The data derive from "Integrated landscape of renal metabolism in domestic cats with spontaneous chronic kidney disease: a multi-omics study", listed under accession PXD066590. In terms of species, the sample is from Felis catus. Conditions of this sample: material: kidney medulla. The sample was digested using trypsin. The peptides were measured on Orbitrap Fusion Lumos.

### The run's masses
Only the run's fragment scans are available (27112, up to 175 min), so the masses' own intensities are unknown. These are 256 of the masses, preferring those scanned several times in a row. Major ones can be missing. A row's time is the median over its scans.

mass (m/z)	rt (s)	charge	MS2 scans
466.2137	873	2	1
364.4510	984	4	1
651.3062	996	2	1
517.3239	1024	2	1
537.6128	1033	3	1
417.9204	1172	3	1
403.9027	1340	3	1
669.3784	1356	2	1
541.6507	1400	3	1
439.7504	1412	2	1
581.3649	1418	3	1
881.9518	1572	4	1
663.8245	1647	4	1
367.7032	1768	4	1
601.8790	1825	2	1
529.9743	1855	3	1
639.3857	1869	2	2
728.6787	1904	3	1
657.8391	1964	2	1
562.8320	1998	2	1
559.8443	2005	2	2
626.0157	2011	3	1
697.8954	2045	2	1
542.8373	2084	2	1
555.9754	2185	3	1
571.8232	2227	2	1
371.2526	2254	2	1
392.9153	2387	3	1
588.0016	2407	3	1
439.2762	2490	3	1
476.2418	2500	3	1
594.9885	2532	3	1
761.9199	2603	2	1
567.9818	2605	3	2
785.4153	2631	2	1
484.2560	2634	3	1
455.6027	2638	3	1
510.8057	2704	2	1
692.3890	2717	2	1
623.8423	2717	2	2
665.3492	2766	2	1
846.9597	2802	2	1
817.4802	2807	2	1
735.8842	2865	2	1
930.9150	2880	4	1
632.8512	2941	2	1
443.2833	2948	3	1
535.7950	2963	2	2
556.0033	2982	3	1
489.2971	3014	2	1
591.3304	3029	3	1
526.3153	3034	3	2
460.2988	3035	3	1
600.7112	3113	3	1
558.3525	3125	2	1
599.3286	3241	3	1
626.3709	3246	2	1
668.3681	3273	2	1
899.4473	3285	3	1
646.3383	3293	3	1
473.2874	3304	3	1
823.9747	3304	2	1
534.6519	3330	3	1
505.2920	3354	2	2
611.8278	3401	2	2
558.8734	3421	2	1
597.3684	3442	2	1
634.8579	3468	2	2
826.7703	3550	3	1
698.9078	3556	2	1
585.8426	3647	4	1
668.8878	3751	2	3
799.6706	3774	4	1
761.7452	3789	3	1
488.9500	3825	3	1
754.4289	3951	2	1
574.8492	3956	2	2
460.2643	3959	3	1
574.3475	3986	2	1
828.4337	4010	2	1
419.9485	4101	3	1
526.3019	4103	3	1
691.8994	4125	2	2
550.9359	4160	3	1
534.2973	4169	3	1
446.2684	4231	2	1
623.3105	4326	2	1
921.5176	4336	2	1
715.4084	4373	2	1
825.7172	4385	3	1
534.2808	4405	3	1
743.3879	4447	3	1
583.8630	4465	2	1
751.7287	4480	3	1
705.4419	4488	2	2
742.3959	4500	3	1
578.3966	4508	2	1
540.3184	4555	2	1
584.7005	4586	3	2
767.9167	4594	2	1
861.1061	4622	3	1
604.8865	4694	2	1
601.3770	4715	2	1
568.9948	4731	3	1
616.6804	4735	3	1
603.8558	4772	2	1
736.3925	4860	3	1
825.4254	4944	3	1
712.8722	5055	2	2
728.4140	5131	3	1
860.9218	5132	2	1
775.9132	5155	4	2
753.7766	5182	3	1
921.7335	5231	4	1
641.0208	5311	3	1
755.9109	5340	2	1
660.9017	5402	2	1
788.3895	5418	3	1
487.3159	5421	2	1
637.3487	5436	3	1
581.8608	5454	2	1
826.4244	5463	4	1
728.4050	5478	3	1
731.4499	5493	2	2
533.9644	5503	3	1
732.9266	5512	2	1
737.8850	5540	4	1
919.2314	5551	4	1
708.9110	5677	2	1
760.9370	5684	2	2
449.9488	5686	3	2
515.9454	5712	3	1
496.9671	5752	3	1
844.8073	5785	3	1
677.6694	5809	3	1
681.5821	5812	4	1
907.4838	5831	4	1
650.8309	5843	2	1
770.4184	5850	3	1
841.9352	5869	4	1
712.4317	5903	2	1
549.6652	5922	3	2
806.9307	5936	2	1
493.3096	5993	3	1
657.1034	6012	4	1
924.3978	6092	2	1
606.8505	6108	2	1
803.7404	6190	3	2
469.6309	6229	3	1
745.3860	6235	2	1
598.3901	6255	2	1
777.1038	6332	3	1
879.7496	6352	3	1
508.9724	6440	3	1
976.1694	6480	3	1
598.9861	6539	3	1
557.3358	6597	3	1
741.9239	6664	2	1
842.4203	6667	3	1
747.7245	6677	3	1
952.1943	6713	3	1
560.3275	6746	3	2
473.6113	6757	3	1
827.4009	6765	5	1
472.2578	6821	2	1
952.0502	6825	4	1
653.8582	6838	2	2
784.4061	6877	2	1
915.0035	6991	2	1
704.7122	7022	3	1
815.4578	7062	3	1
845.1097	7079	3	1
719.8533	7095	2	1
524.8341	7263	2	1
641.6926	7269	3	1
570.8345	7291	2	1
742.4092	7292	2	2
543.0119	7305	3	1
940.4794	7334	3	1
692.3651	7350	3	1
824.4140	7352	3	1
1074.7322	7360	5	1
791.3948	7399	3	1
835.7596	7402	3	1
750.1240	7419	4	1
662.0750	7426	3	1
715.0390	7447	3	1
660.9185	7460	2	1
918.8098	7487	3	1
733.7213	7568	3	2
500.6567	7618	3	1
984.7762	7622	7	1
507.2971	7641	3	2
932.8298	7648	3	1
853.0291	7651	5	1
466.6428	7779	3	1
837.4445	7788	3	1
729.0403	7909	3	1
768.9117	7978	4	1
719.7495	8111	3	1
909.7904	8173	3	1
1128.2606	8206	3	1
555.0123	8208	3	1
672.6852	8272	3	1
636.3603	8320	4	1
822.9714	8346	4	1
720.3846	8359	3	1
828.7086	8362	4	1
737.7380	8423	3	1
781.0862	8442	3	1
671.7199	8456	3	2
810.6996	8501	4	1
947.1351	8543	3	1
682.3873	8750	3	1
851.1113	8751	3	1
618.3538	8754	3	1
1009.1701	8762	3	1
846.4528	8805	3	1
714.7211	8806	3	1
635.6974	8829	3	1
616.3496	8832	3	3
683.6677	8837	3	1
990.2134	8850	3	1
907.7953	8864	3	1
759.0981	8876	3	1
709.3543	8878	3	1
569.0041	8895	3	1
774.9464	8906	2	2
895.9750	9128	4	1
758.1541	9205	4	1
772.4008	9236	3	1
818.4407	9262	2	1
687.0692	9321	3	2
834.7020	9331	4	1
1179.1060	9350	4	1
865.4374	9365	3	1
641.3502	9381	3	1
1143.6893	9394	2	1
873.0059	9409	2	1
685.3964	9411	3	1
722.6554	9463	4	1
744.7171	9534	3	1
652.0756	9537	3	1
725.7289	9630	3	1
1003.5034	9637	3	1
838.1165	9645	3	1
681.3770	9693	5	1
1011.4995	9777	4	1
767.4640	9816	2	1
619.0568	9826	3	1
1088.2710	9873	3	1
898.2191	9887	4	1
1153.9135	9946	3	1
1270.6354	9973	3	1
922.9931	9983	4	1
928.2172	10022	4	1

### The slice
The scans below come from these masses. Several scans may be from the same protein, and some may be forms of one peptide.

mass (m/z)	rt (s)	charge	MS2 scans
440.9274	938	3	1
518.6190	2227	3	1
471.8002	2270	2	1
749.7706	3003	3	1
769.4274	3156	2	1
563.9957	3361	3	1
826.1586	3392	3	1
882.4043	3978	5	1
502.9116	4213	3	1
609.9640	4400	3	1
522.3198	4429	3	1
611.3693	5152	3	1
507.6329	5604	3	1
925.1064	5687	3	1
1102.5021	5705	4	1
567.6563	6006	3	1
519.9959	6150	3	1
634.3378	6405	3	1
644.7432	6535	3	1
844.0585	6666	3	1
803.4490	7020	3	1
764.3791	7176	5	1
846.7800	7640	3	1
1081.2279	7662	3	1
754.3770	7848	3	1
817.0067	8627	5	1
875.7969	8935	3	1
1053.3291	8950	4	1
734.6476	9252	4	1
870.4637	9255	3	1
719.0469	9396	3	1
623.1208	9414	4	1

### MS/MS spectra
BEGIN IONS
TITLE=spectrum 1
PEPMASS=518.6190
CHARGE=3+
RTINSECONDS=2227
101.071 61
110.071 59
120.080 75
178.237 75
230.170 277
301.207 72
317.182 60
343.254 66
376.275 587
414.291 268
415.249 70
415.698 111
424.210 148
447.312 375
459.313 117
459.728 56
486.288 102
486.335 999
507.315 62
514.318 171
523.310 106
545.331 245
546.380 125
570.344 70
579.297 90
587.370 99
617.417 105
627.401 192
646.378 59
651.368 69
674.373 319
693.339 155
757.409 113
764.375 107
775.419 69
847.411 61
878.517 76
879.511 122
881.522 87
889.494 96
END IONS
Ranking: {"[TMT6plex]-ALMETQQM[Oxidation]K[TMT6plex]": "confident"}
Peak labels: 376.28 [y1], 674.37 [b4], 230.17 [cleaved tag], 414.29 [b2], 545.33 [b3], 459.31 [y2-CH4SO], 757.41 [b5-H2O], 523.31 [y2], 587.37 [y3-CH4SO], 301.21 [b1], 775.42 [b5], 651.37 [y3], 101.07 [imm Q], 646.38 [a4]

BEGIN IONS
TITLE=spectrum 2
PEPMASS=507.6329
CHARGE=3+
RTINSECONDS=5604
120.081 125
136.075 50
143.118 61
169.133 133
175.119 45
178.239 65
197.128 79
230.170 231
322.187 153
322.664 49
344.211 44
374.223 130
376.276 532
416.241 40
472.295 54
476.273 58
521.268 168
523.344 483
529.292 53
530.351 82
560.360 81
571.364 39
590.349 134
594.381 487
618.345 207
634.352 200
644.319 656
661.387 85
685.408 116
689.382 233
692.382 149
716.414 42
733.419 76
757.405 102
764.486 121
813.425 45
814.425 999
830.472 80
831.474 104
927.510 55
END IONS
Ranking: {"[TMT6plex]-NGQDLGIAFK[TMT6plex]": "confident"}
Peak labels: 814.43 [b6], 644.32 [b4], 376.28 [y1], 594.38 [y3], 523.34 [y2], 230.17 [cleaved tag], 374.22 [y8 3+], 120.08 [imm F], 764.49 [y5], 757.41 [b5], 927.51 [b7], 529.29 [b3], 344.21 [b1]

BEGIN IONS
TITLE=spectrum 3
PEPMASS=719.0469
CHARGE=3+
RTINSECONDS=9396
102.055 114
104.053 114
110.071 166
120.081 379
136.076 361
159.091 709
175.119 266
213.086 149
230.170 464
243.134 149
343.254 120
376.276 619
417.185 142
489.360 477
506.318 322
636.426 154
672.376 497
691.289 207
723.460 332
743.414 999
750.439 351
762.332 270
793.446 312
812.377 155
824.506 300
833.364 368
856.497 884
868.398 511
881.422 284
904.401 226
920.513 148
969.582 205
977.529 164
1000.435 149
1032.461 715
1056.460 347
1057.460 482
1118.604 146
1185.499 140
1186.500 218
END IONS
Ranking: {"[TMT6plex]-DC[Carbamidomethyl]GEAAAQWITSFLK[TMT6plex]": "confident"}
Peak labels: 1032.46 [b8], 159.09 [imm W], 376.28 [y1], 489.36 [y2], 230.17 [cleaved tag], 120.08 [imm F], 833.36 [b6], 723.46 [y4], 824.51 [y5], 762.33 [b5], 904.40 [b7], 691.29 [b4], 636.43 [y3], 102.06 [imm E]

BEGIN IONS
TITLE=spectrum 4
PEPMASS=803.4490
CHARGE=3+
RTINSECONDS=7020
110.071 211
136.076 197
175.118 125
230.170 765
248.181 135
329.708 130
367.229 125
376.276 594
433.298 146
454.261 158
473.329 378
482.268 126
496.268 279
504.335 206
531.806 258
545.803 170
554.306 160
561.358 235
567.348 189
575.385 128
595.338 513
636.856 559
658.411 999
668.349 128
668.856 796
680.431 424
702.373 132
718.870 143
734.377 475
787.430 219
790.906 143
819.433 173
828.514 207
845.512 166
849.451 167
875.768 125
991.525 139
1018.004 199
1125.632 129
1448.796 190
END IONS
Ranking: {"[TMT6plex]-K[TMT6plex]DC[Carbamidomethyl]EVVM[Oxidation]MIGLPGAGK[TMT6plex]": "fairly confident"}
Peak labels: 658.41 [y5], 668.86 [b7 2+], 230.17 [cleaved tag], 376.28 [y1], 595.34 [b6 2+], 734.38 [b8 2+], 496.27 [b4 2+], 561.36 [y4], 828.51 [y7], 504.34 [y3], 819.43 [b10 2+], 545.80 [b5 2+], 433.30 [y2], 991.53 [b4], 329.71 [y5 2+]

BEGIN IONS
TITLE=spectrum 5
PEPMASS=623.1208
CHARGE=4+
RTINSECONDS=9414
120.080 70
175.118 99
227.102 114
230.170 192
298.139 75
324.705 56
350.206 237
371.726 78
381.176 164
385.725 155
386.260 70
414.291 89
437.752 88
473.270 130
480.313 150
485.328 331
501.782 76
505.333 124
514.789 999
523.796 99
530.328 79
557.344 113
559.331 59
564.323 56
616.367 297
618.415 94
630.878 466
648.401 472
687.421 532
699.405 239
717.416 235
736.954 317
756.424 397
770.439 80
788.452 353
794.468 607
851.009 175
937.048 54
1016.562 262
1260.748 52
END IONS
Ranking: {"[TMT6plex]-ALAMTALDVIFK[TMT6plex]PELLER as its M+1 isotope": "confident"}
Peak labels: 794.47 [y11 2+], 687.42 [y9 2+], 630.88 [y8 2+], 756.42 [y6], 788.45 [b6], 485.33 [b3], 736.95 [y10 2+], 616.37 [b4], 1016.56 [b8], 699.41 [b5-H2O], 717.42 [b5], 230.17 [cleaved tag], 851.01 [y12 2+], 505.33 [FK[TMT6plex] internal], 227.10 [PE internal], 557.34 [y7 2+], 175.12 [y1], 618.42 [IFK[TMT6plex] internal], 414.29 [b2], 770.44 [b6-H2O], 530.33 [y4], 120.08 [imm F], 937.05 [y14 2+], 1260.75 [y8]

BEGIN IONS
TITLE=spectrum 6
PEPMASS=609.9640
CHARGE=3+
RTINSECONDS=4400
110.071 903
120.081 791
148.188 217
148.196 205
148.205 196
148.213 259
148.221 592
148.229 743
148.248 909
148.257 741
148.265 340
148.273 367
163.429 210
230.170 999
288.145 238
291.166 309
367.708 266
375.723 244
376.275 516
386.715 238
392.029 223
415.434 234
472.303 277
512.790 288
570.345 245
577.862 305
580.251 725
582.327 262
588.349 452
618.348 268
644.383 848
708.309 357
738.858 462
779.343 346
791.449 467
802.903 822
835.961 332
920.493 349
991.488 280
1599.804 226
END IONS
Ranking: {"[TMT6plex]-LTAEFEEAQSSAC[Carbamidomethyl]R": "fairly confident"}
Peak labels: 230.17 [cleaved tag], 644.38 [b4], 120.08 [imm F], 580.25 [y5], 791.45 [b5], 708.31 [y6], 920.49 [b6], 779.34 [y7]

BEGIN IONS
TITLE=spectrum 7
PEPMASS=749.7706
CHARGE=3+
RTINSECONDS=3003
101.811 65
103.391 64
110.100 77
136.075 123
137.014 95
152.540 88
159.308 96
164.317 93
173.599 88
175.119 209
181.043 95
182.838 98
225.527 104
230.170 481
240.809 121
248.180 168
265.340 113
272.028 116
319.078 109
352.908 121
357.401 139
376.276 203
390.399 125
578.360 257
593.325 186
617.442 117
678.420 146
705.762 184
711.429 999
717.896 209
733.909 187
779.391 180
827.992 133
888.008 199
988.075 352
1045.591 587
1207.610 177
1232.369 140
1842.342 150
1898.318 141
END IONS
Ranking: {"DK[TMT6plex]PLK[TMT6plex]DVTIADC[Carbamidomethyl]GK[TMT6plex]": "confident"}
Peak labels: 711.43 [y13 3+], 230.17 [cleaved tag], 578.36 [b6 2+], 376.28 [y1], 888.01 [y12 2+], 593.33 [y3], 779.39 [y5], 1207.61 [y9], 678.42 [b8 2+], 827.99 [b11 2+]

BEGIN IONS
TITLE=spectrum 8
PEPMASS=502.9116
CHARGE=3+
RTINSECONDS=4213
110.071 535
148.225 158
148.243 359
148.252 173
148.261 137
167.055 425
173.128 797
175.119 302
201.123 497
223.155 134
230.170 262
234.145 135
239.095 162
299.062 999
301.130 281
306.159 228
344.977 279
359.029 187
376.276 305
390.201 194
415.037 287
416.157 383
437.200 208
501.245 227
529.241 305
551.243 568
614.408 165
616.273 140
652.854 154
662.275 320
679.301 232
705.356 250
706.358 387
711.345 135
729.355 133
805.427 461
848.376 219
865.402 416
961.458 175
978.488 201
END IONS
Ranking: {"LDYHISVQNMMR": "confident"}
Peak labels: 551.24 [y4], 110.07 [imm H], 201.12 [a2], 865.40 [y7], 416.16 [DYH internal], 662.28 [y5-NH3], 529.24 [b4], 175.12 [y1], 679.30 [y5], 306.16 [y2], 501.25 [a4], 848.38 [y7-NH3], 437.20 [y3], 978.49 [y8], 961.46 [y8-NH3], 711.35 [b6-H2O], 729.36 [b6]

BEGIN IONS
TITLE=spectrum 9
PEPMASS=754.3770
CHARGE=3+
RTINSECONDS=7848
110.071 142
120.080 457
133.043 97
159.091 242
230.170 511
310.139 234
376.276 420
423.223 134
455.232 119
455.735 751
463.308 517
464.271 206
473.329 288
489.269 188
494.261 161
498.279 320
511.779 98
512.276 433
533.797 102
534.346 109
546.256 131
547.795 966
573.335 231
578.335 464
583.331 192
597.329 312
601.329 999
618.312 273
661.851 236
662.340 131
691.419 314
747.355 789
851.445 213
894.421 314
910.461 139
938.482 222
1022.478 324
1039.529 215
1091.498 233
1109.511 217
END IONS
Ranking: {"[TMT6plex]-C[Carbamidomethyl]VEEFQSLTSC[Carbamidomethyl]LDSK[TMT6plex]": "confident"}
Peak labels: 747.36 [b4], 463.31 [y2], 230.17 [cleaved tag], 578.34 [y3], 120.08 [imm F], 376.28 [y1], 1022.48 [b6], 894.42 [b5], 691.42 [y4], 618.31 [b3], 1091.50 [b7-H2O], 938.48 [y6], 1109.51 [b7], 1039.53 [y7], 851.45 [y5], 489.27 [b2], 133.04 [imm C(cam)]

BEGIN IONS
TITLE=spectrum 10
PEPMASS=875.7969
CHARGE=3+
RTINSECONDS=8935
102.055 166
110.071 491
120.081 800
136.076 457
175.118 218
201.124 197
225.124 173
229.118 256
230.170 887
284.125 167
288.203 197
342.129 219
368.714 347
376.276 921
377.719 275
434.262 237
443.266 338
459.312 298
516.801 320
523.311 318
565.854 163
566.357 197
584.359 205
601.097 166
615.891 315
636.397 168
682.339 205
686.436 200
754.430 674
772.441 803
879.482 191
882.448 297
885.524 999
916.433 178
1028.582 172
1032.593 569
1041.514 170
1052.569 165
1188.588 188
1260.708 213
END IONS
Ranking: {"[TMT6plex]-VSPATSLFVELDEEENLM[Oxidation]K[TMT6plex]": "confident"}
Peak labels: 885.52 [b7], 376.28 [y1], 230.17 [cleaved tag], 772.44 [b6], 120.08 [imm F], 754.43 [b6-H2O], 1032.59 [b8], 523.31 [y2], 459.31 [y2-CH4SO], 229.12 [VE internal], 1260.71 [b10], 584.36 [b4], 686.44 [y4-CH4SO], 201.12 [SL internal], 566.36 [b4-H2O], 879.48 [y5], 636.40 [y3], 102.06 [imm E]

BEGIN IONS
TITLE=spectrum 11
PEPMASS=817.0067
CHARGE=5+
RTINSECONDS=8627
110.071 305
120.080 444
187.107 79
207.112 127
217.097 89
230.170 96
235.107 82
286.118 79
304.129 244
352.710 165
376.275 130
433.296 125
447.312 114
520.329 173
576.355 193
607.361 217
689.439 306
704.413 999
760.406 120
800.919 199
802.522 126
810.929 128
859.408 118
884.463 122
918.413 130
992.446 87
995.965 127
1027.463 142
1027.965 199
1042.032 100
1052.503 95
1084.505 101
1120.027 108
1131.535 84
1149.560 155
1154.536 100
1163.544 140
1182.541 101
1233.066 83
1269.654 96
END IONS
Ranking: {"FSSVLTPTLREFESMGSESDIFTHLGEHELPSSGK[TMT6plex]": "fairly confident"}
Peak labels: 704.41 [y5], 120.08 [imm F], 110.07 [imm H], 304.13 [b3-H2O], 607.36 [y4], 520.33 [y3], 352.71 [y5 2+], 1149.56 [y29 3+], 376.28 [y1], 810.93 [y13 2+], 207.11 [a2], 433.30 [y2], 884.46 [y14 2+], 760.41 [y12 2+], 1042.03 [y17 2+], 1269.65 [y10], 230.17 [cleaved tag], 217.10 [b2-H2O], 235.11 [b2], 187.11 [SV internal]

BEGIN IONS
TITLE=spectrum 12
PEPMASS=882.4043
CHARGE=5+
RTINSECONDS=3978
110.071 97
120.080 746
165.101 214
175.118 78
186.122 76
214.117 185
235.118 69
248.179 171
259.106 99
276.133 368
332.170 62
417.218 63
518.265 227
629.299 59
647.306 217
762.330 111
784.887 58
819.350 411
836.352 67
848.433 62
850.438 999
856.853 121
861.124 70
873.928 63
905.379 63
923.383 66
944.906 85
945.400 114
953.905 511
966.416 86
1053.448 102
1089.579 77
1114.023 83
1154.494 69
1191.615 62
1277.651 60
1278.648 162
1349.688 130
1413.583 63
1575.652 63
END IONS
Ranking: {"[TMT6plex]-FQVNVINESHESSAAVDNNTDPPHYEETSFGDETQNR as its M+1 isotope": "fairly confident"}
Peak labels: 120.08 [imm F], 953.91 [y16 2+], 819.35 [y7], 518.27 [y4], 647.31 [y5], 214.12 [VN internal], 856.85 [y14 2+], 945.40 [y16-NH3 2+], 762.33 [y6], 1053.45 [y9], 110.07 [imm H], 966.42 [y8], 944.91 [y16-H2O 2+], 175.12 [y1], 186.12 [VN-CO internal], 235.12 [PH internal], 1154.49 [y10], 905.38 [y15 2+], 1575.65 [y13], 417.22 [y3], 332.17 [PPH internal], 629.30 [y5-H2O]

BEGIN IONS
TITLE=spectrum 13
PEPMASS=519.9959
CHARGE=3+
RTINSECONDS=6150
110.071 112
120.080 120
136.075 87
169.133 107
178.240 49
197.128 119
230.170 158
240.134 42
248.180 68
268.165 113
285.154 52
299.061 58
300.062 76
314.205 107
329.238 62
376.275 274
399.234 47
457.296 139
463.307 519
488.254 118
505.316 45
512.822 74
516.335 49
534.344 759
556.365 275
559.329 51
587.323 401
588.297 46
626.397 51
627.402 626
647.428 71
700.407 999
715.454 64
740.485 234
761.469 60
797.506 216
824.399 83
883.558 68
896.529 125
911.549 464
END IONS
Ranking: {"[TMT6plex]-VQVALGNIASK[TMT6plex]": "confident"}
Peak labels: 534.34 [y3], 627.40 [b4], 463.31 [y2], 911.55 [b7], 556.37 [b3], 376.28 [y1], 740.49 [b5], 797.51 [b6], 230.17 [cleaved tag], 457.30 [b2], 647.43 [y4], 883.56 [a7], 329.24 [b1], 761.47 [y5], 285.15 [LGN internal], 516.34 [y3-H2O]

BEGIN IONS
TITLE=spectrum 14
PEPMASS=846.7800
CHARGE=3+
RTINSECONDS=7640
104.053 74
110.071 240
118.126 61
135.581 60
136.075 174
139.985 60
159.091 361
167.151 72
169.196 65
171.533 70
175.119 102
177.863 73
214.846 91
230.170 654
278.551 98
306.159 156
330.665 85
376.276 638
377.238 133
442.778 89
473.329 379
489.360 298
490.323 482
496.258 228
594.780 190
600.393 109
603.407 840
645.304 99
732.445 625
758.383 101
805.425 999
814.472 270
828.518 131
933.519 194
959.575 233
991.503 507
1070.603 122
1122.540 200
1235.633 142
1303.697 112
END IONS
Ranking: {"[TMT6plex]-ATTSTNWMLESQNINELK[TMT6plex]": "fairly confident"}
Peak labels: 805.43 [b6], 230.17 [cleaved tag], 376.28 [y1], 732.45 [y4], 991.50 [b7], 159.09 [imm W], 489.36 [y2], 959.58 [y6], 1122.54 [b8], 1235.63 [b9], 1070.60 [y7-NH3], 1303.70 [y9], 600.39 [y3-H2O], 104.05 [imm M]

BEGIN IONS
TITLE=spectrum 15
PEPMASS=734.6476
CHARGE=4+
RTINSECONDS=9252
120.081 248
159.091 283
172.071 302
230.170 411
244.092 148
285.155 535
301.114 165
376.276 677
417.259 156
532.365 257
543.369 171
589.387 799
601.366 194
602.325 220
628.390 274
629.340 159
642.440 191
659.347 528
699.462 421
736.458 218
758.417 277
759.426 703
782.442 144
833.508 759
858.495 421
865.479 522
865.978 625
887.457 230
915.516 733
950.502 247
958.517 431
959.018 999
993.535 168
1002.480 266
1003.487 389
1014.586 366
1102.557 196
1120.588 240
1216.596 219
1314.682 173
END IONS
Ranking: {"[TMT6plex]-LEVGMVGVNEGLISSVEC[Carbamidomethyl]PFGGVK[TMT6plex]": "confident"}
Peak labels: 589.39 [y4], 833.51 [y6], 915.52 [b7], 759.43 [b5], 376.28 [y1], 858.50 [b6], 230.17 [cleaved tag], 1014.59 [b8], 628.39 [b4], 532.37 [y3], 120.08 [imm F], 602.33 [y9-H2O 2+], 736.46 [y5], 1314.68 [b11], 543.37 [a3], 993.54 [y7], 301.11 [NEG internal], 417.26 [y6 2+], 244.09 [NE internal]

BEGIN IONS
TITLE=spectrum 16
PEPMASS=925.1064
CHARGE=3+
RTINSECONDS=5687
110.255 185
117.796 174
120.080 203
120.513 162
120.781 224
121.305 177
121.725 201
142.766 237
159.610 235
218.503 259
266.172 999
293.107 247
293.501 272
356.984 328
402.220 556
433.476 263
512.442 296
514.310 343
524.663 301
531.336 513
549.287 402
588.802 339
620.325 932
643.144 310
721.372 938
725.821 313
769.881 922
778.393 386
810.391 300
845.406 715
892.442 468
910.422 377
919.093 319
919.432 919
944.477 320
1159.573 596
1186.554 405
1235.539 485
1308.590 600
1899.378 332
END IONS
Ranking: {"[TMT6plex]-GDFATGNNNDNTFSQVSEDLRSR": "fairly confident"}
Peak labels: 266.17 [y4 2+], 721.37 [b5], 620.33 [b4], 769.88 [y13 2+], 919.43 [precursor-NH3 3+], 845.41 [y7-NH3], 1159.57 [y10-NH3], 402.22 [b2], 531.34 [y4], 1235.54 [b10], 892.44 [b7], 1186.55 [y21 2+], 549.29 [b3], 778.39 [b6], 514.31 [y4-NH3], 588.80 [y10 2+], 944.48 [y8-NH3], 919.09 [precursor-H2O 3+], 120.08 [imm F]

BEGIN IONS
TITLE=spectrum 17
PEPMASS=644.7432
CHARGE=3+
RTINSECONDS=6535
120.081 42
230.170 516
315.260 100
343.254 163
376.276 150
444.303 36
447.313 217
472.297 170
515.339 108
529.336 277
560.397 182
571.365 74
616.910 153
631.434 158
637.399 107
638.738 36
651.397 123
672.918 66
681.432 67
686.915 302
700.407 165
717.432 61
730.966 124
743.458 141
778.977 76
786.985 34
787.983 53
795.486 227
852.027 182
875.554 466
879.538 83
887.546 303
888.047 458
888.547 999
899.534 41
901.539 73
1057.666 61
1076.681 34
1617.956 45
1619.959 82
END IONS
Ranking: {"[TMT6plex]-IEVEK[TMT6plex]PFAIAK[TMT6plex]": "confident"}
Peak labels: 230.17 [cleaved tag], 875.55 [y6], 686.92 [b8 2+], 529.34 [b5 2+], 795.49 [y10 2+], 447.31 [y2], 560.40 [y3], 472.30 [b2], 700.41 [b4], 343.25 [b1], 631.43 [y4], 616.91 [y7 2+], 376.28 [y1], 743.46 [b9 2+], 730.97 [y9 2+], 651.40 [b7 2+], 315.26 [a1], 778.98 [b10 2+], 571.37 [b3], 681.43 [y8 2+], 672.92 [y8-NH3 2+], 1057.67 [b5], 120.08 [imm F], 638.74 [precursor-H2O 3+], 444.30 [a2]

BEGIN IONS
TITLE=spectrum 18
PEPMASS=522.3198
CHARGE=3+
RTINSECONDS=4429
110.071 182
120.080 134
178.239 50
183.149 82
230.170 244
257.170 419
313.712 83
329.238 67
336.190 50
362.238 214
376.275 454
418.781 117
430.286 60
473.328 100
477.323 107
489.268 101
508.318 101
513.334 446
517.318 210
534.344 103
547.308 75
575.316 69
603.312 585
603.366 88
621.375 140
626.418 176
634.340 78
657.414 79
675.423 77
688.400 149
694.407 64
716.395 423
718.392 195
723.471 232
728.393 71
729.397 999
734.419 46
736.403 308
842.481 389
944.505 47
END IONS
Ranking: {"[TMT6plex]-SLSPDLPLHK[TMT6plex]": "confident"}
Peak labels: 729.40 [b5], 376.28 [y1], 513.33 [y2], 257.17 [y2 2+], 842.48 [b6], 230.17 [cleaved tag], 723.47 [y4], 362.24 [y4 2+], 517.32 [b3], 110.07 [imm H], 626.42 [y3], 418.78 [y5 2+], 313.71 [y3 2+], 430.29 [b2]

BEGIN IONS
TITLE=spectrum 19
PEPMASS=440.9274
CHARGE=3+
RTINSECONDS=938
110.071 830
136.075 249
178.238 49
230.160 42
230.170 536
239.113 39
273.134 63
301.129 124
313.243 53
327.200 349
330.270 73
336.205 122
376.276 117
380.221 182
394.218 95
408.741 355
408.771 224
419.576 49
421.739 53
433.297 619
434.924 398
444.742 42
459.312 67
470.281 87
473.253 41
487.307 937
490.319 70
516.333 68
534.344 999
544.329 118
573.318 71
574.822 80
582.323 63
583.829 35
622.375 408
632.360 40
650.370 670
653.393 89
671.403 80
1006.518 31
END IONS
Ranking: {"K[TMT6plex]EYHTGK[TMT6plex]": "tentative", "[TMT6plex]-KEYHTGK[TMT6plex]": "doubtful"}
Too few site-determining ions to place the modification firmly.
Peak labels (first sequence): 534.34 [y3], 487.31 [b2], 110.07 [imm H], 650.37 [b3], 433.30 [y2], 230.17 [cleaved tag], 622.38 [a3], 434.92 [precursor-H2O 3+], 327.20 [y4-H2O 2+], 136.08 [imm Y], 301.13 [YH internal], 336.21 [y4 2+], 376.28 [y1], 394.22 [b4 2+], 653.39 [y4-H2O], 470.28 [b2-NH3], 671.40 [y4], 330.27 [a1], 516.33 [y3-H2O], 459.31 [a2], 273.13 [YH-CO internal], 444.74 [b5 2+], 473.25 [b6 2+], 632.36 [b3-H2O], 239.11 [HT internal]

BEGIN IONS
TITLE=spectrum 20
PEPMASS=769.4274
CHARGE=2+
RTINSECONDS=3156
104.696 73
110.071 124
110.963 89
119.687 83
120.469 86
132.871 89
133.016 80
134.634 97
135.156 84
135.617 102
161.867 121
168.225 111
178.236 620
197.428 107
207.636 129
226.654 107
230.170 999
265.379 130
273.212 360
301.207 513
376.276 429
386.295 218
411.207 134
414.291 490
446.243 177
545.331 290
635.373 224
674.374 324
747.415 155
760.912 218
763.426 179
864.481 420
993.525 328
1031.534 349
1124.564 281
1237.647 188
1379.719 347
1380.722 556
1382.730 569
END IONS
Against scan 1, the neutral mass is about 15.99 Da lighter. The peaks in common include that scan's b1, b2, b3, b4 and y1. Shifted by that mass: scan 1's y3 to 635.37.
Ranking: {"[TMT6plex]-ALMETQQMK[TMT6plex]": "confident"}
Peak labels: 230.17 [cleaved tag], 301.21 [b1], 414.29 [b2], 376.28 [y1], 864.48 [y5], 273.21 [a1], 1031.53 [b7], 993.53 [y6], 674.37 [b4], 545.33 [b3], 1124.56 [y7], 635.37 [y3], 760.91 [precursor-NH3 2+], 386.30 [a2], 1237.65 [y8], 763.43 [y4]

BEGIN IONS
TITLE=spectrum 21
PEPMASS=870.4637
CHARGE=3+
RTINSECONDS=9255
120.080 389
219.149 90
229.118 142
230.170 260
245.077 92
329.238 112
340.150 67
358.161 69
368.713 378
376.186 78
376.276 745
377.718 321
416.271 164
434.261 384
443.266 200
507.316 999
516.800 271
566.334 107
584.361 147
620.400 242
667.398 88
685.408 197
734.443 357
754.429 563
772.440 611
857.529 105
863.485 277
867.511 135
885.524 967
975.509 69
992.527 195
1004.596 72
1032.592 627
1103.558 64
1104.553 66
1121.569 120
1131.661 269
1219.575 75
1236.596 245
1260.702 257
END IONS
Compared with scan 10, this peptide measures about 16.00 Da lighter. Shared peaks include that scan's b4, b6, b7, b8, b10 and y1. Shifted by that mass: that scan's y2 to 507.32, y3 to 620.40, y5 to 863.49.
Ranking: {"[TMT6plex]-VSPATSLFVELDEEENLMK[TMT6plex]": "confident"}
Peak labels: 507.32 [y2], 885.52 [b7], 376.28 [y1], 1032.59 [b8], 772.44 [b6], 754.43 [b6-H2O], 120.08 [imm F], 734.44 [y4], 863.49 [y5], 1131.66 [b9], 230.17 [cleaved tag], 1260.70 [b10], 1236.60 [y8], 620.40 [y3], 685.41 [b5], 992.53 [y6], 416.27 [b2], 584.36 [b4], 229.12 [VE internal], 867.51 [b7-H2O], 1121.57 [y7], 329.24 [b1], 857.53 [a7], 245.08 [DE internal], 667.40 [b5-H2O], 376.19 [FVE internal], 1219.58 [y8-NH3], 1004.60 [a8], 975.51 [y6-NH3], 358.16 [ELD internal], 340.15 [ELD-H2O internal], 1104.55 [y7-NH3], 1103.56 [y7-H2O]

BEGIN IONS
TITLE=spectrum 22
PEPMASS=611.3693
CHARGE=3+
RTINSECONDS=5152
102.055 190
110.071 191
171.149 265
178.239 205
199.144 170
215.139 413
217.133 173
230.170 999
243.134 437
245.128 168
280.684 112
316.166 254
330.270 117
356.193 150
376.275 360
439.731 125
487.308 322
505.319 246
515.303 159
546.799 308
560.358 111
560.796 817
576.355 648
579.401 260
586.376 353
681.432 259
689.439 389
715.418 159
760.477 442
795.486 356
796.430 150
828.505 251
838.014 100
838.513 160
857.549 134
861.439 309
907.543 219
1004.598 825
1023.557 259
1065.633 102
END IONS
Ranking: {"IEVEK[TMT6plex]PFAIAK[TMT6plex]E": "confident"}
Peak labels: 230.17 [cleaved tag], 1004.60 [y7], 576.36 [y3], 760.48 [y5], 243.13 [b2], 215.14 [a2], 689.44 [y4], 795.49 [y10 2+], 586.38 [VEK[TMT6plex] internal], 487.31 [y2-H2O], 681.43 [y8 2+], 316.17 [PFA internal], 828.51 [b5], 505.32 [y2], 907.54 [y6], 102.06 [imm E], 217.13 [PF-CO internal], 245.13 [PF internal], 715.42 [EVEK[TMT6plex] internal], 857.55 [PFAIAK[TMT6plex] internal]

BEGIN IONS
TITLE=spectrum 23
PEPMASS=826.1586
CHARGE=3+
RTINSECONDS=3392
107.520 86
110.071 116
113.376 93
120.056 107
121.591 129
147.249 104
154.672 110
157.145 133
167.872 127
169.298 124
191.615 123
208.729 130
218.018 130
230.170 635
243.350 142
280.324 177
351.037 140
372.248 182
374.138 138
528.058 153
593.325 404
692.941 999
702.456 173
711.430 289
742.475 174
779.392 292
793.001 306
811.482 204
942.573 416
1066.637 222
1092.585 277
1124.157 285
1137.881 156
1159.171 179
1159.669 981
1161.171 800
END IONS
Against scan 7, the neutral mass is about 229.16 Da heavier. The peaks in common include scan 7's y3, y5 and y13 3+. Shifted by that mass, divided by the ion's charge: that scan's b6 2+ to 692.94, b8 2+ to 793.00, b11 2+ to 942.57.
Ranking: {"[TMT6plex]-DK[TMT6plex]PLK[TMT6plex]DVTIADC[Carbamidomethyl]GK[TMT6plex]": "confident"}
Peak labels: 692.94 [b6 2+], 230.17 [cleaved tag], 942.57 [b11 2+], 593.33 [y3], 793.00 [b8 2+], 779.39 [y5], 711.43 [y13 3+], 1092.59 [y8], 1066.64 [y13 2+], 742.48 [b7 2+], 702.46 [b2]

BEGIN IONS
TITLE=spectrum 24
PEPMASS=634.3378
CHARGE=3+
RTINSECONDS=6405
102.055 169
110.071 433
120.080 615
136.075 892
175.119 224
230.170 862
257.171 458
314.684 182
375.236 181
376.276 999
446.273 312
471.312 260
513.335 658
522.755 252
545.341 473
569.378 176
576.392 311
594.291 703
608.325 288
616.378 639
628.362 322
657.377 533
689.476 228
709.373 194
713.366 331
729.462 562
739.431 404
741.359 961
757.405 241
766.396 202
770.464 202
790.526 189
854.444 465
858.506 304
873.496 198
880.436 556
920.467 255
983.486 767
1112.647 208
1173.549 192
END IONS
Ranking: {"[TMT6plex]-YSQTGNYELAVALSR": "confident"}
Peak labels: 136.08 [imm Y], 230.17 [cleaved tag], 616.38 [y6], 729.46 [y7], 880.44 [b6], 545.34 [y5], 446.27 [y4], 858.51 [y8], 608.33 [b3], 175.12 [y1], 766.40 [b5], 709.37 [b4], 375.24 [y3], 102.06 [imm E]
Likely interfering peptide: [TMT6plex]-GFC[Carbamidomethyl]FLEYEDHK[TMT6plex] [z=3] - 376.28 [y1], 513.34 [y2], 594.29 [b3], 628.36 [y3], 741.36 [b4], 757.41 [y4], 854.44 [b5], 920.47 [y5], 983.49 [b6]

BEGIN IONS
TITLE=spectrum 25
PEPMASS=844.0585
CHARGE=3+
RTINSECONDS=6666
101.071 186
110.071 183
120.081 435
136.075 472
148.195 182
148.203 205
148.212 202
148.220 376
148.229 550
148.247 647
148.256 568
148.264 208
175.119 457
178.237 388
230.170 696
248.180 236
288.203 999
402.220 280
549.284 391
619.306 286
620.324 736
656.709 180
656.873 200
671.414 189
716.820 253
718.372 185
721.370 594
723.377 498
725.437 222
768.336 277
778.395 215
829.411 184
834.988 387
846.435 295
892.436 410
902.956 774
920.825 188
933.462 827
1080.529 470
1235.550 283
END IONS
Relative to scan 16, the neutral mass is about 243.14 Da lighter. The peaks in common include that scan's b2, b3, b4, b5, b6, b7 and b10.
Ranking: {"[TMT6plex]-GDFATGNNNDNTFSQVSEDLR": "confident"}
Peak labels: 288.20 [y2], 933.46 [y8], 620.32 [b4], 230.17 [cleaved tag], 721.37 [b5], 1080.53 [y9], 175.12 [y1], 120.08 [imm F], 892.44 [b7], 549.28 [b3], 846.44 [y7], 619.31 [y5], 1235.55 [b10], 402.22 [b2], 778.40 [b6], 101.07 [imm Q], 718.37 [y6], 829.41 [y7-NH3]

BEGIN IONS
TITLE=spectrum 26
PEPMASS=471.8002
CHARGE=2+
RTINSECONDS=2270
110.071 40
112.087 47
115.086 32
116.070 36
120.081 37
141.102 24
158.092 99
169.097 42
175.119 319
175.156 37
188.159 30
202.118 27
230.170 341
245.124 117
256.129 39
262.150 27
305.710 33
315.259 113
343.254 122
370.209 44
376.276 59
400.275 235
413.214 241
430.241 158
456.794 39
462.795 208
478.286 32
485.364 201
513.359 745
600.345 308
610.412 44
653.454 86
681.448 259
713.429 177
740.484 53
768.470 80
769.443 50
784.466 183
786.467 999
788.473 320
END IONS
Ranking: {"[TMT6plex]-LGLPASR": "confident"}
Peak labels: 513.36 [b3], 230.17 [cleaved tag], 175.12 [y1], 600.35 [y6], 681.45 [b5], 413.21 [y4-NH3], 400.28 [b2], 462.80 [precursor-H2O 2+], 485.36 [a3], 430.24 [y4], 343.25 [b1], 245.12 [y2-NH3], 315.26 [a1], 158.09 [y1-NH3], 653.45 [a5], 112.09 [imm R-NH3], 610.41 [b4], 169.10 [PA internal], 256.13 [PAS internal], 262.15 [y2], 141.10 [PA-CO internal]

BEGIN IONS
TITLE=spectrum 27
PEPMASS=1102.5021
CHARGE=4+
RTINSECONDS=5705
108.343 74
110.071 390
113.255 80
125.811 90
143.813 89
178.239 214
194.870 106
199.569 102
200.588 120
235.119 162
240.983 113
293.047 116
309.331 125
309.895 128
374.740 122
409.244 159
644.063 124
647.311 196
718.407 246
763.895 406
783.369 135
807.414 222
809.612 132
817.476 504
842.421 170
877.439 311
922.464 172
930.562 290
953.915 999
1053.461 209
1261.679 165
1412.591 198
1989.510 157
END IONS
Ranking: {"[TMT6plex]-FQVNVINESHESSAAVDNNTDPPHYEETSFGDETQNR": "fairly confident"}
Peak labels: 953.92 [y16 2+], 817.48 [b5], 763.90 [b11 2+], 110.07 [imm H], 877.44 [b14-H2O 2+], 930.56 [b6], 718.41 [b4], 807.41 [b12 2+], 1053.46 [y9], 1412.59 [y12], 647.31 [y5], 842.42 [b13-NH3 2+], 235.12 [PH internal]

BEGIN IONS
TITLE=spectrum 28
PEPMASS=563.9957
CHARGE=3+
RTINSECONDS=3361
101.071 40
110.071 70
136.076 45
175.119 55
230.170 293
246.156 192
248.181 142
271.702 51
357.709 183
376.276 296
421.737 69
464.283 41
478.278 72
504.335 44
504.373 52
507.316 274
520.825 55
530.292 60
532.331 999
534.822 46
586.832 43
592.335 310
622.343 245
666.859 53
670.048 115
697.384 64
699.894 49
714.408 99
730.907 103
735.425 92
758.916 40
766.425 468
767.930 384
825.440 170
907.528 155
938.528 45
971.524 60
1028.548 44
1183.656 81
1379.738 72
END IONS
Ranking: {"[TMT6plex]-NVRDQLIDMK[TMT6plex]": "confident"}
Peak labels: 592.34 [b8 2+], 376.28 [y1], 230.17 [cleaved tag], 507.32 [y2], 622.34 [y3], 357.71 [b4 2+], 825.44 [b5-NH3], 714.41 [b4], 735.43 [y4], 1183.66 [b8], 478.28 [b6 2+], 421.74 [b5 2+], 697.38 [b4-NH3], 534.82 [b7 2+], 938.53 [b6-NH3], 101.07 [imm Q]

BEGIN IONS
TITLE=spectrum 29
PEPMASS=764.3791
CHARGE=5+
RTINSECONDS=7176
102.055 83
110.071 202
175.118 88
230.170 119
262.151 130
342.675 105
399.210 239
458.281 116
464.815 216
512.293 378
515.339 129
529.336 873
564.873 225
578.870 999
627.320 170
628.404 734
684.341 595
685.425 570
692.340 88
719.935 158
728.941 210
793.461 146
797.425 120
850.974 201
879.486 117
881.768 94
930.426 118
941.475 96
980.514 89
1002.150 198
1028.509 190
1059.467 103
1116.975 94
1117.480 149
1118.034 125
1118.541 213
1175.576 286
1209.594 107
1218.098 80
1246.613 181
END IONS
Ranking: {"[TMT6plex]-EVIK[TMT6plex]EVVNSEDGSDC[Carbamidomethyl]DLSHAFSGSLGDLHSR": "confident"}
Peak labels: 578.87 [b6 2+], 529.34 [b5 2+], 628.40 [b7 2+], 684.34 [y6], 685.43 [b8 2+], 512.29 [y4], 1175.58 [y11], 399.21 [y3], 464.82 [b4 2+], 1118.54 [b16 2+ iso1], 728.94 [b9 2+], 110.07 [imm H], 850.97 [b11 2+], 1028.51 [y10], 1246.61 [y12], 627.32 [y5], 719.94 [b9-H2O 2+], 1117.48 [y21 2+ iso1], 793.46 [b10 2+], 262.15 [y2], 1118.03 [b16 2+], 797.43 [y7], 230.17 [cleaved tag], 879.49 [b12 2+], 458.28 [b2], 1209.59 [b18-NH3 2+], 342.68 [y6 2+], 1059.47 [y20 2+], 941.48 [y9], 881.77 [b20 3+], 1116.98 [y21 2+], 980.51 [b14 2+], 692.34 [y13 2+], 175.12 [y1], 102.06 [imm E], 1218.10 [b18 2+]

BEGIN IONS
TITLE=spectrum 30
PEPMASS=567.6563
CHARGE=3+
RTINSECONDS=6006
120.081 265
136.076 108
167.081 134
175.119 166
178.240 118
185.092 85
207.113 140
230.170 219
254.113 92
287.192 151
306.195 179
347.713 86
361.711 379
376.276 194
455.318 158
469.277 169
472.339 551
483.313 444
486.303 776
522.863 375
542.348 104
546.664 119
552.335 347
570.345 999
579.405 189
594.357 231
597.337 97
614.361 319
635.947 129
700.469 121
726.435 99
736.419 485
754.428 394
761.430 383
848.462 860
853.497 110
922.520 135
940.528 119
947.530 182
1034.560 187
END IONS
Ranking: {"[TMT6plex]-GPVSPSVSFQPLTR": "confident"}
Peak labels: 570.35 [b4], 848.46 [y7], 486.30 [y4], 736.42 [b6-H2O], 483.31 [b3], 754.43 [b6], 761.43 [y6], 552.34 [b4-H2O], 614.36 [y5], 120.08 [imm F], 230.17 [cleaved tag], 1034.56 [y9], 947.53 [y8], 469.28 [y4-NH3], 175.12 [y1], 455.32 [a3], 287.19 [b1], 922.52 [b8-H2O], 167.08 [SP-H2O internal], 940.53 [b8], 853.50 [b7], 542.35 [a4], 726.44 [a6], 597.34 [y5-NH3], 185.09 [SP internal]

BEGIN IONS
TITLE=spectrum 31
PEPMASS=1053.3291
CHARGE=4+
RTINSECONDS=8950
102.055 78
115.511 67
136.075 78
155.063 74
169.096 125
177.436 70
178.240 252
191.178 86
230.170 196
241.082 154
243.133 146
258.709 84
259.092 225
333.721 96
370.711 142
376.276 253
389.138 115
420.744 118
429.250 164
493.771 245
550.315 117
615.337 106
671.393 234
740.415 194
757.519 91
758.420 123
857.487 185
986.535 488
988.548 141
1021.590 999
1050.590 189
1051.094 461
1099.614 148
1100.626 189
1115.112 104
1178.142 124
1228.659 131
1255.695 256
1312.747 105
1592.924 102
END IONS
Ranking: {"[TMT6plex]-AAAVESVELEEEVIPALEPTETLLSEK[TMT6plex]EMHVK[TMT6plex] as its M+2 isotope": "fairly confident"}
Peak labels: 986.54 [b8], 1051.09 [y14 2+ iso1], 1255.70 [y18 2+], 376.28 [y1], 671.39 [b5], 230.17 [cleaved tag], 740.42 [b6-H2O], 1050.59 [y14 2+], 1100.63 [b9 iso1], 857.49 [b7], 1099.61 [b9], 1228.66 [b10], 758.42 [b6], 1115.11 [y15 2+], 102.06 [imm E]

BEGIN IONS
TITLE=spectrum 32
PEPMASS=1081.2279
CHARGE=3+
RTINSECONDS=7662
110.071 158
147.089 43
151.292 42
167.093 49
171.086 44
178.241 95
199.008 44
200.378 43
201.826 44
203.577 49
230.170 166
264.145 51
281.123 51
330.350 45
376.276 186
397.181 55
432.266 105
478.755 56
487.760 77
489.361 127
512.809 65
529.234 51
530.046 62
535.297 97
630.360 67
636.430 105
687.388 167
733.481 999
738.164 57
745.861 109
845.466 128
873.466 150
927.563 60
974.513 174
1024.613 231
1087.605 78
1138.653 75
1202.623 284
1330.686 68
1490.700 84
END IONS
Ranking: {"[TMT6plex]-TTPTGWTLDQC[Carbamidomethyl]IQTGVDNPGHPFIK[TMT6plex]": "confident"}
Peak labels: 733.48 [y4], 1202.62 [b9], 1024.61 [y7], 376.28 [y1], 974.51 [b7], 687.39 [b5], 230.17 [cleaved tag], 110.07 [imm H], 873.47 [b6], 845.47 [a6], 489.36 [y2], 636.43 [y3], 432.27 [b2], 1490.70 [b11], 1087.61 [b8], 1138.65 [y8], 1330.69 [b10], 630.36 [b4], 512.81 [y7 2+], 927.56 [y6]

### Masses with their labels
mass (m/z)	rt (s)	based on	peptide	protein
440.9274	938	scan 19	K[TMT6plex]EYHTGK[TMT6plex] (uncertain)	FGA, if the peptide is right
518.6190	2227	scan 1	[TMT6plex]-ALMETQQM[Oxidation]K[TMT6plex]	FGA
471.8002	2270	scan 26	[TMT6plex]-LGLPASR	MTARC2
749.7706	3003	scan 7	DK[TMT6plex]PLK[TMT6plex]DVTIADC[Carbamidomethyl]GK[TMT6plex]	PPIB
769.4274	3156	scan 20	[TMT6plex]-ALMETQQMK[TMT6plex]	FGA
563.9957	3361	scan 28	[TMT6plex]-NVRDQLIDMK[TMT6plex]	FGA
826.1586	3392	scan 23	[TMT6plex]-DK[TMT6plex]PLK[TMT6plex]DVTIADC[Carbamidomethyl]GK[TMT6plex]	PPIB
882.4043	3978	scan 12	[TMT6plex]-FQVNVINESHESSAAVDNNTDPPHYEETSFGDETQNR as its M+1 isotope	SLC12A1
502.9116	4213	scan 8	LDYHISVQNMMR	ATP5PB
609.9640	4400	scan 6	[TMT6plex]-LTAEFEEAQSSAC[Carbamidomethyl]R	RRBP1
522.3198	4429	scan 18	[TMT6plex]-SLSPDLPLHK[TMT6plex]	XYLB
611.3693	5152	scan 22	IEVEK[TMT6plex]PFAIAK[TMT6plex]E	PPIB
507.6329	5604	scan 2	[TMT6plex]-NGQDLGIAFK[TMT6plex]	HNRNPU
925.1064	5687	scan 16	[TMT6plex]-GDFATGNNNDNTFSQVSEDLRSR	FGA
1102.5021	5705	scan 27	[TMT6plex]-FQVNVINESHESSAAVDNNTDPPHYEETSFGDETQNR	SLC12A1
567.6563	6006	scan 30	[TMT6plex]-GPVSPSVSFQPLTR	MAVS
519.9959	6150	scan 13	[TMT6plex]-VQVALGNIASK[TMT6plex]	DCTN3
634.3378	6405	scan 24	[TMT6plex]-YSQTGNYELAVALSR	DDOST
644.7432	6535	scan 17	[TMT6plex]-IEVEK[TMT6plex]PFAIAK[TMT6plex]	PPIB
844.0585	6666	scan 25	[TMT6plex]-GDFATGNNNDNTFSQVSEDLR	FGA
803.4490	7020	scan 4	[TMT6plex]-K[TMT6plex]DC[Carbamidomethyl]EVVM[Oxidation]MIGLPGAGK[TMT6plex]	HNRNPU
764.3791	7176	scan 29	[TMT6plex]-EVIK[TMT6plex]EVVNSEDGSDC[Carbamidomethyl]DLSHAFSGSLGDLHSR	FGA
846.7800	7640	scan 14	[TMT6plex]-ATTSTNWMLESQNINELK[TMT6plex]	PEX14
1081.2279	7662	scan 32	[TMT6plex]-TTPTGWTLDQC[Carbamidomethyl]IQTGVDNPGHPFIK[TMT6plex]	CKMT1B
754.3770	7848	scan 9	[TMT6plex]-C[Carbamidomethyl]VEEFQSLTSC[Carbamidomethyl]LDSK[TMT6plex]	APOM
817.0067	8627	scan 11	FSSVLTPTLREFESMGSESDIFTHLGEHELPSSGK[TMT6plex]	FGA
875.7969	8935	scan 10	[TMT6plex]-VSPATSLFVELDEEENLM[Oxidation]K[TMT6plex]	BCL2L13
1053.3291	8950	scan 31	[TMT6plex]-AAAVESVELEEEVIPALEPTETLLSEK[TMT6plex]EMHVK[TMT6plex] as its M+2 isotope	BCL2L13
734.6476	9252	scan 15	[TMT6plex]-LEVGMVGVNEGLISSVEC[Carbamidomethyl]PFGGVK[TMT6plex]	ALDH5A1
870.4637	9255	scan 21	[TMT6plex]-VSPATSLFVELDEEENLMK[TMT6plex]	BCL2L13
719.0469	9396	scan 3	[TMT6plex]-DC[Carbamidomethyl]GEAAAQWITSFLK[TMT6plex]	MTARC2
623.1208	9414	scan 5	[TMT6plex]-ALAMTALDVIFK[TMT6plex]PELLER as its M+1 isotope	PM20D2

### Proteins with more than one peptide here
- Scans 1, 11, 16, 20, 25, 28 and 29: 6 peptides of Fibrinogen alpha chain (FGA, A0ABI7Z0H7). These scans cover residues 115-137, 158-167, 250-258, 521-551 and 568-602 of its 901 residues. Scan 19 may belong here too.
- Scans 2 and 4: 2 peptides of Uncharacterized protein (HNRNPU, A0ABI7WM29). These scans cover residues 424-433 and 495-510 of its 825 residues.
- Scans 3 and 26: 2 peptides of MOSC domain-containing protein (MTARC2, A0ABI7W3A5). These scans cover residues 12-18 and 164-178 of its 341 residues.
- Scans 7, 17, 22 and 23: 3 peptides of Peptidyl-prolyl cis-trans isomerase (PPIB, G3XEW6). These scans cover residues 191-216 of its 216 residues.
- Scans 10, 21 and 31: 2 peptides of Bcl-2 Bcl-2 homology region 1-3 domain-containing protein (BCL2L13, A0ABI7YY40). These scans cover residues 364-382 and 385-416 of its 466 residues.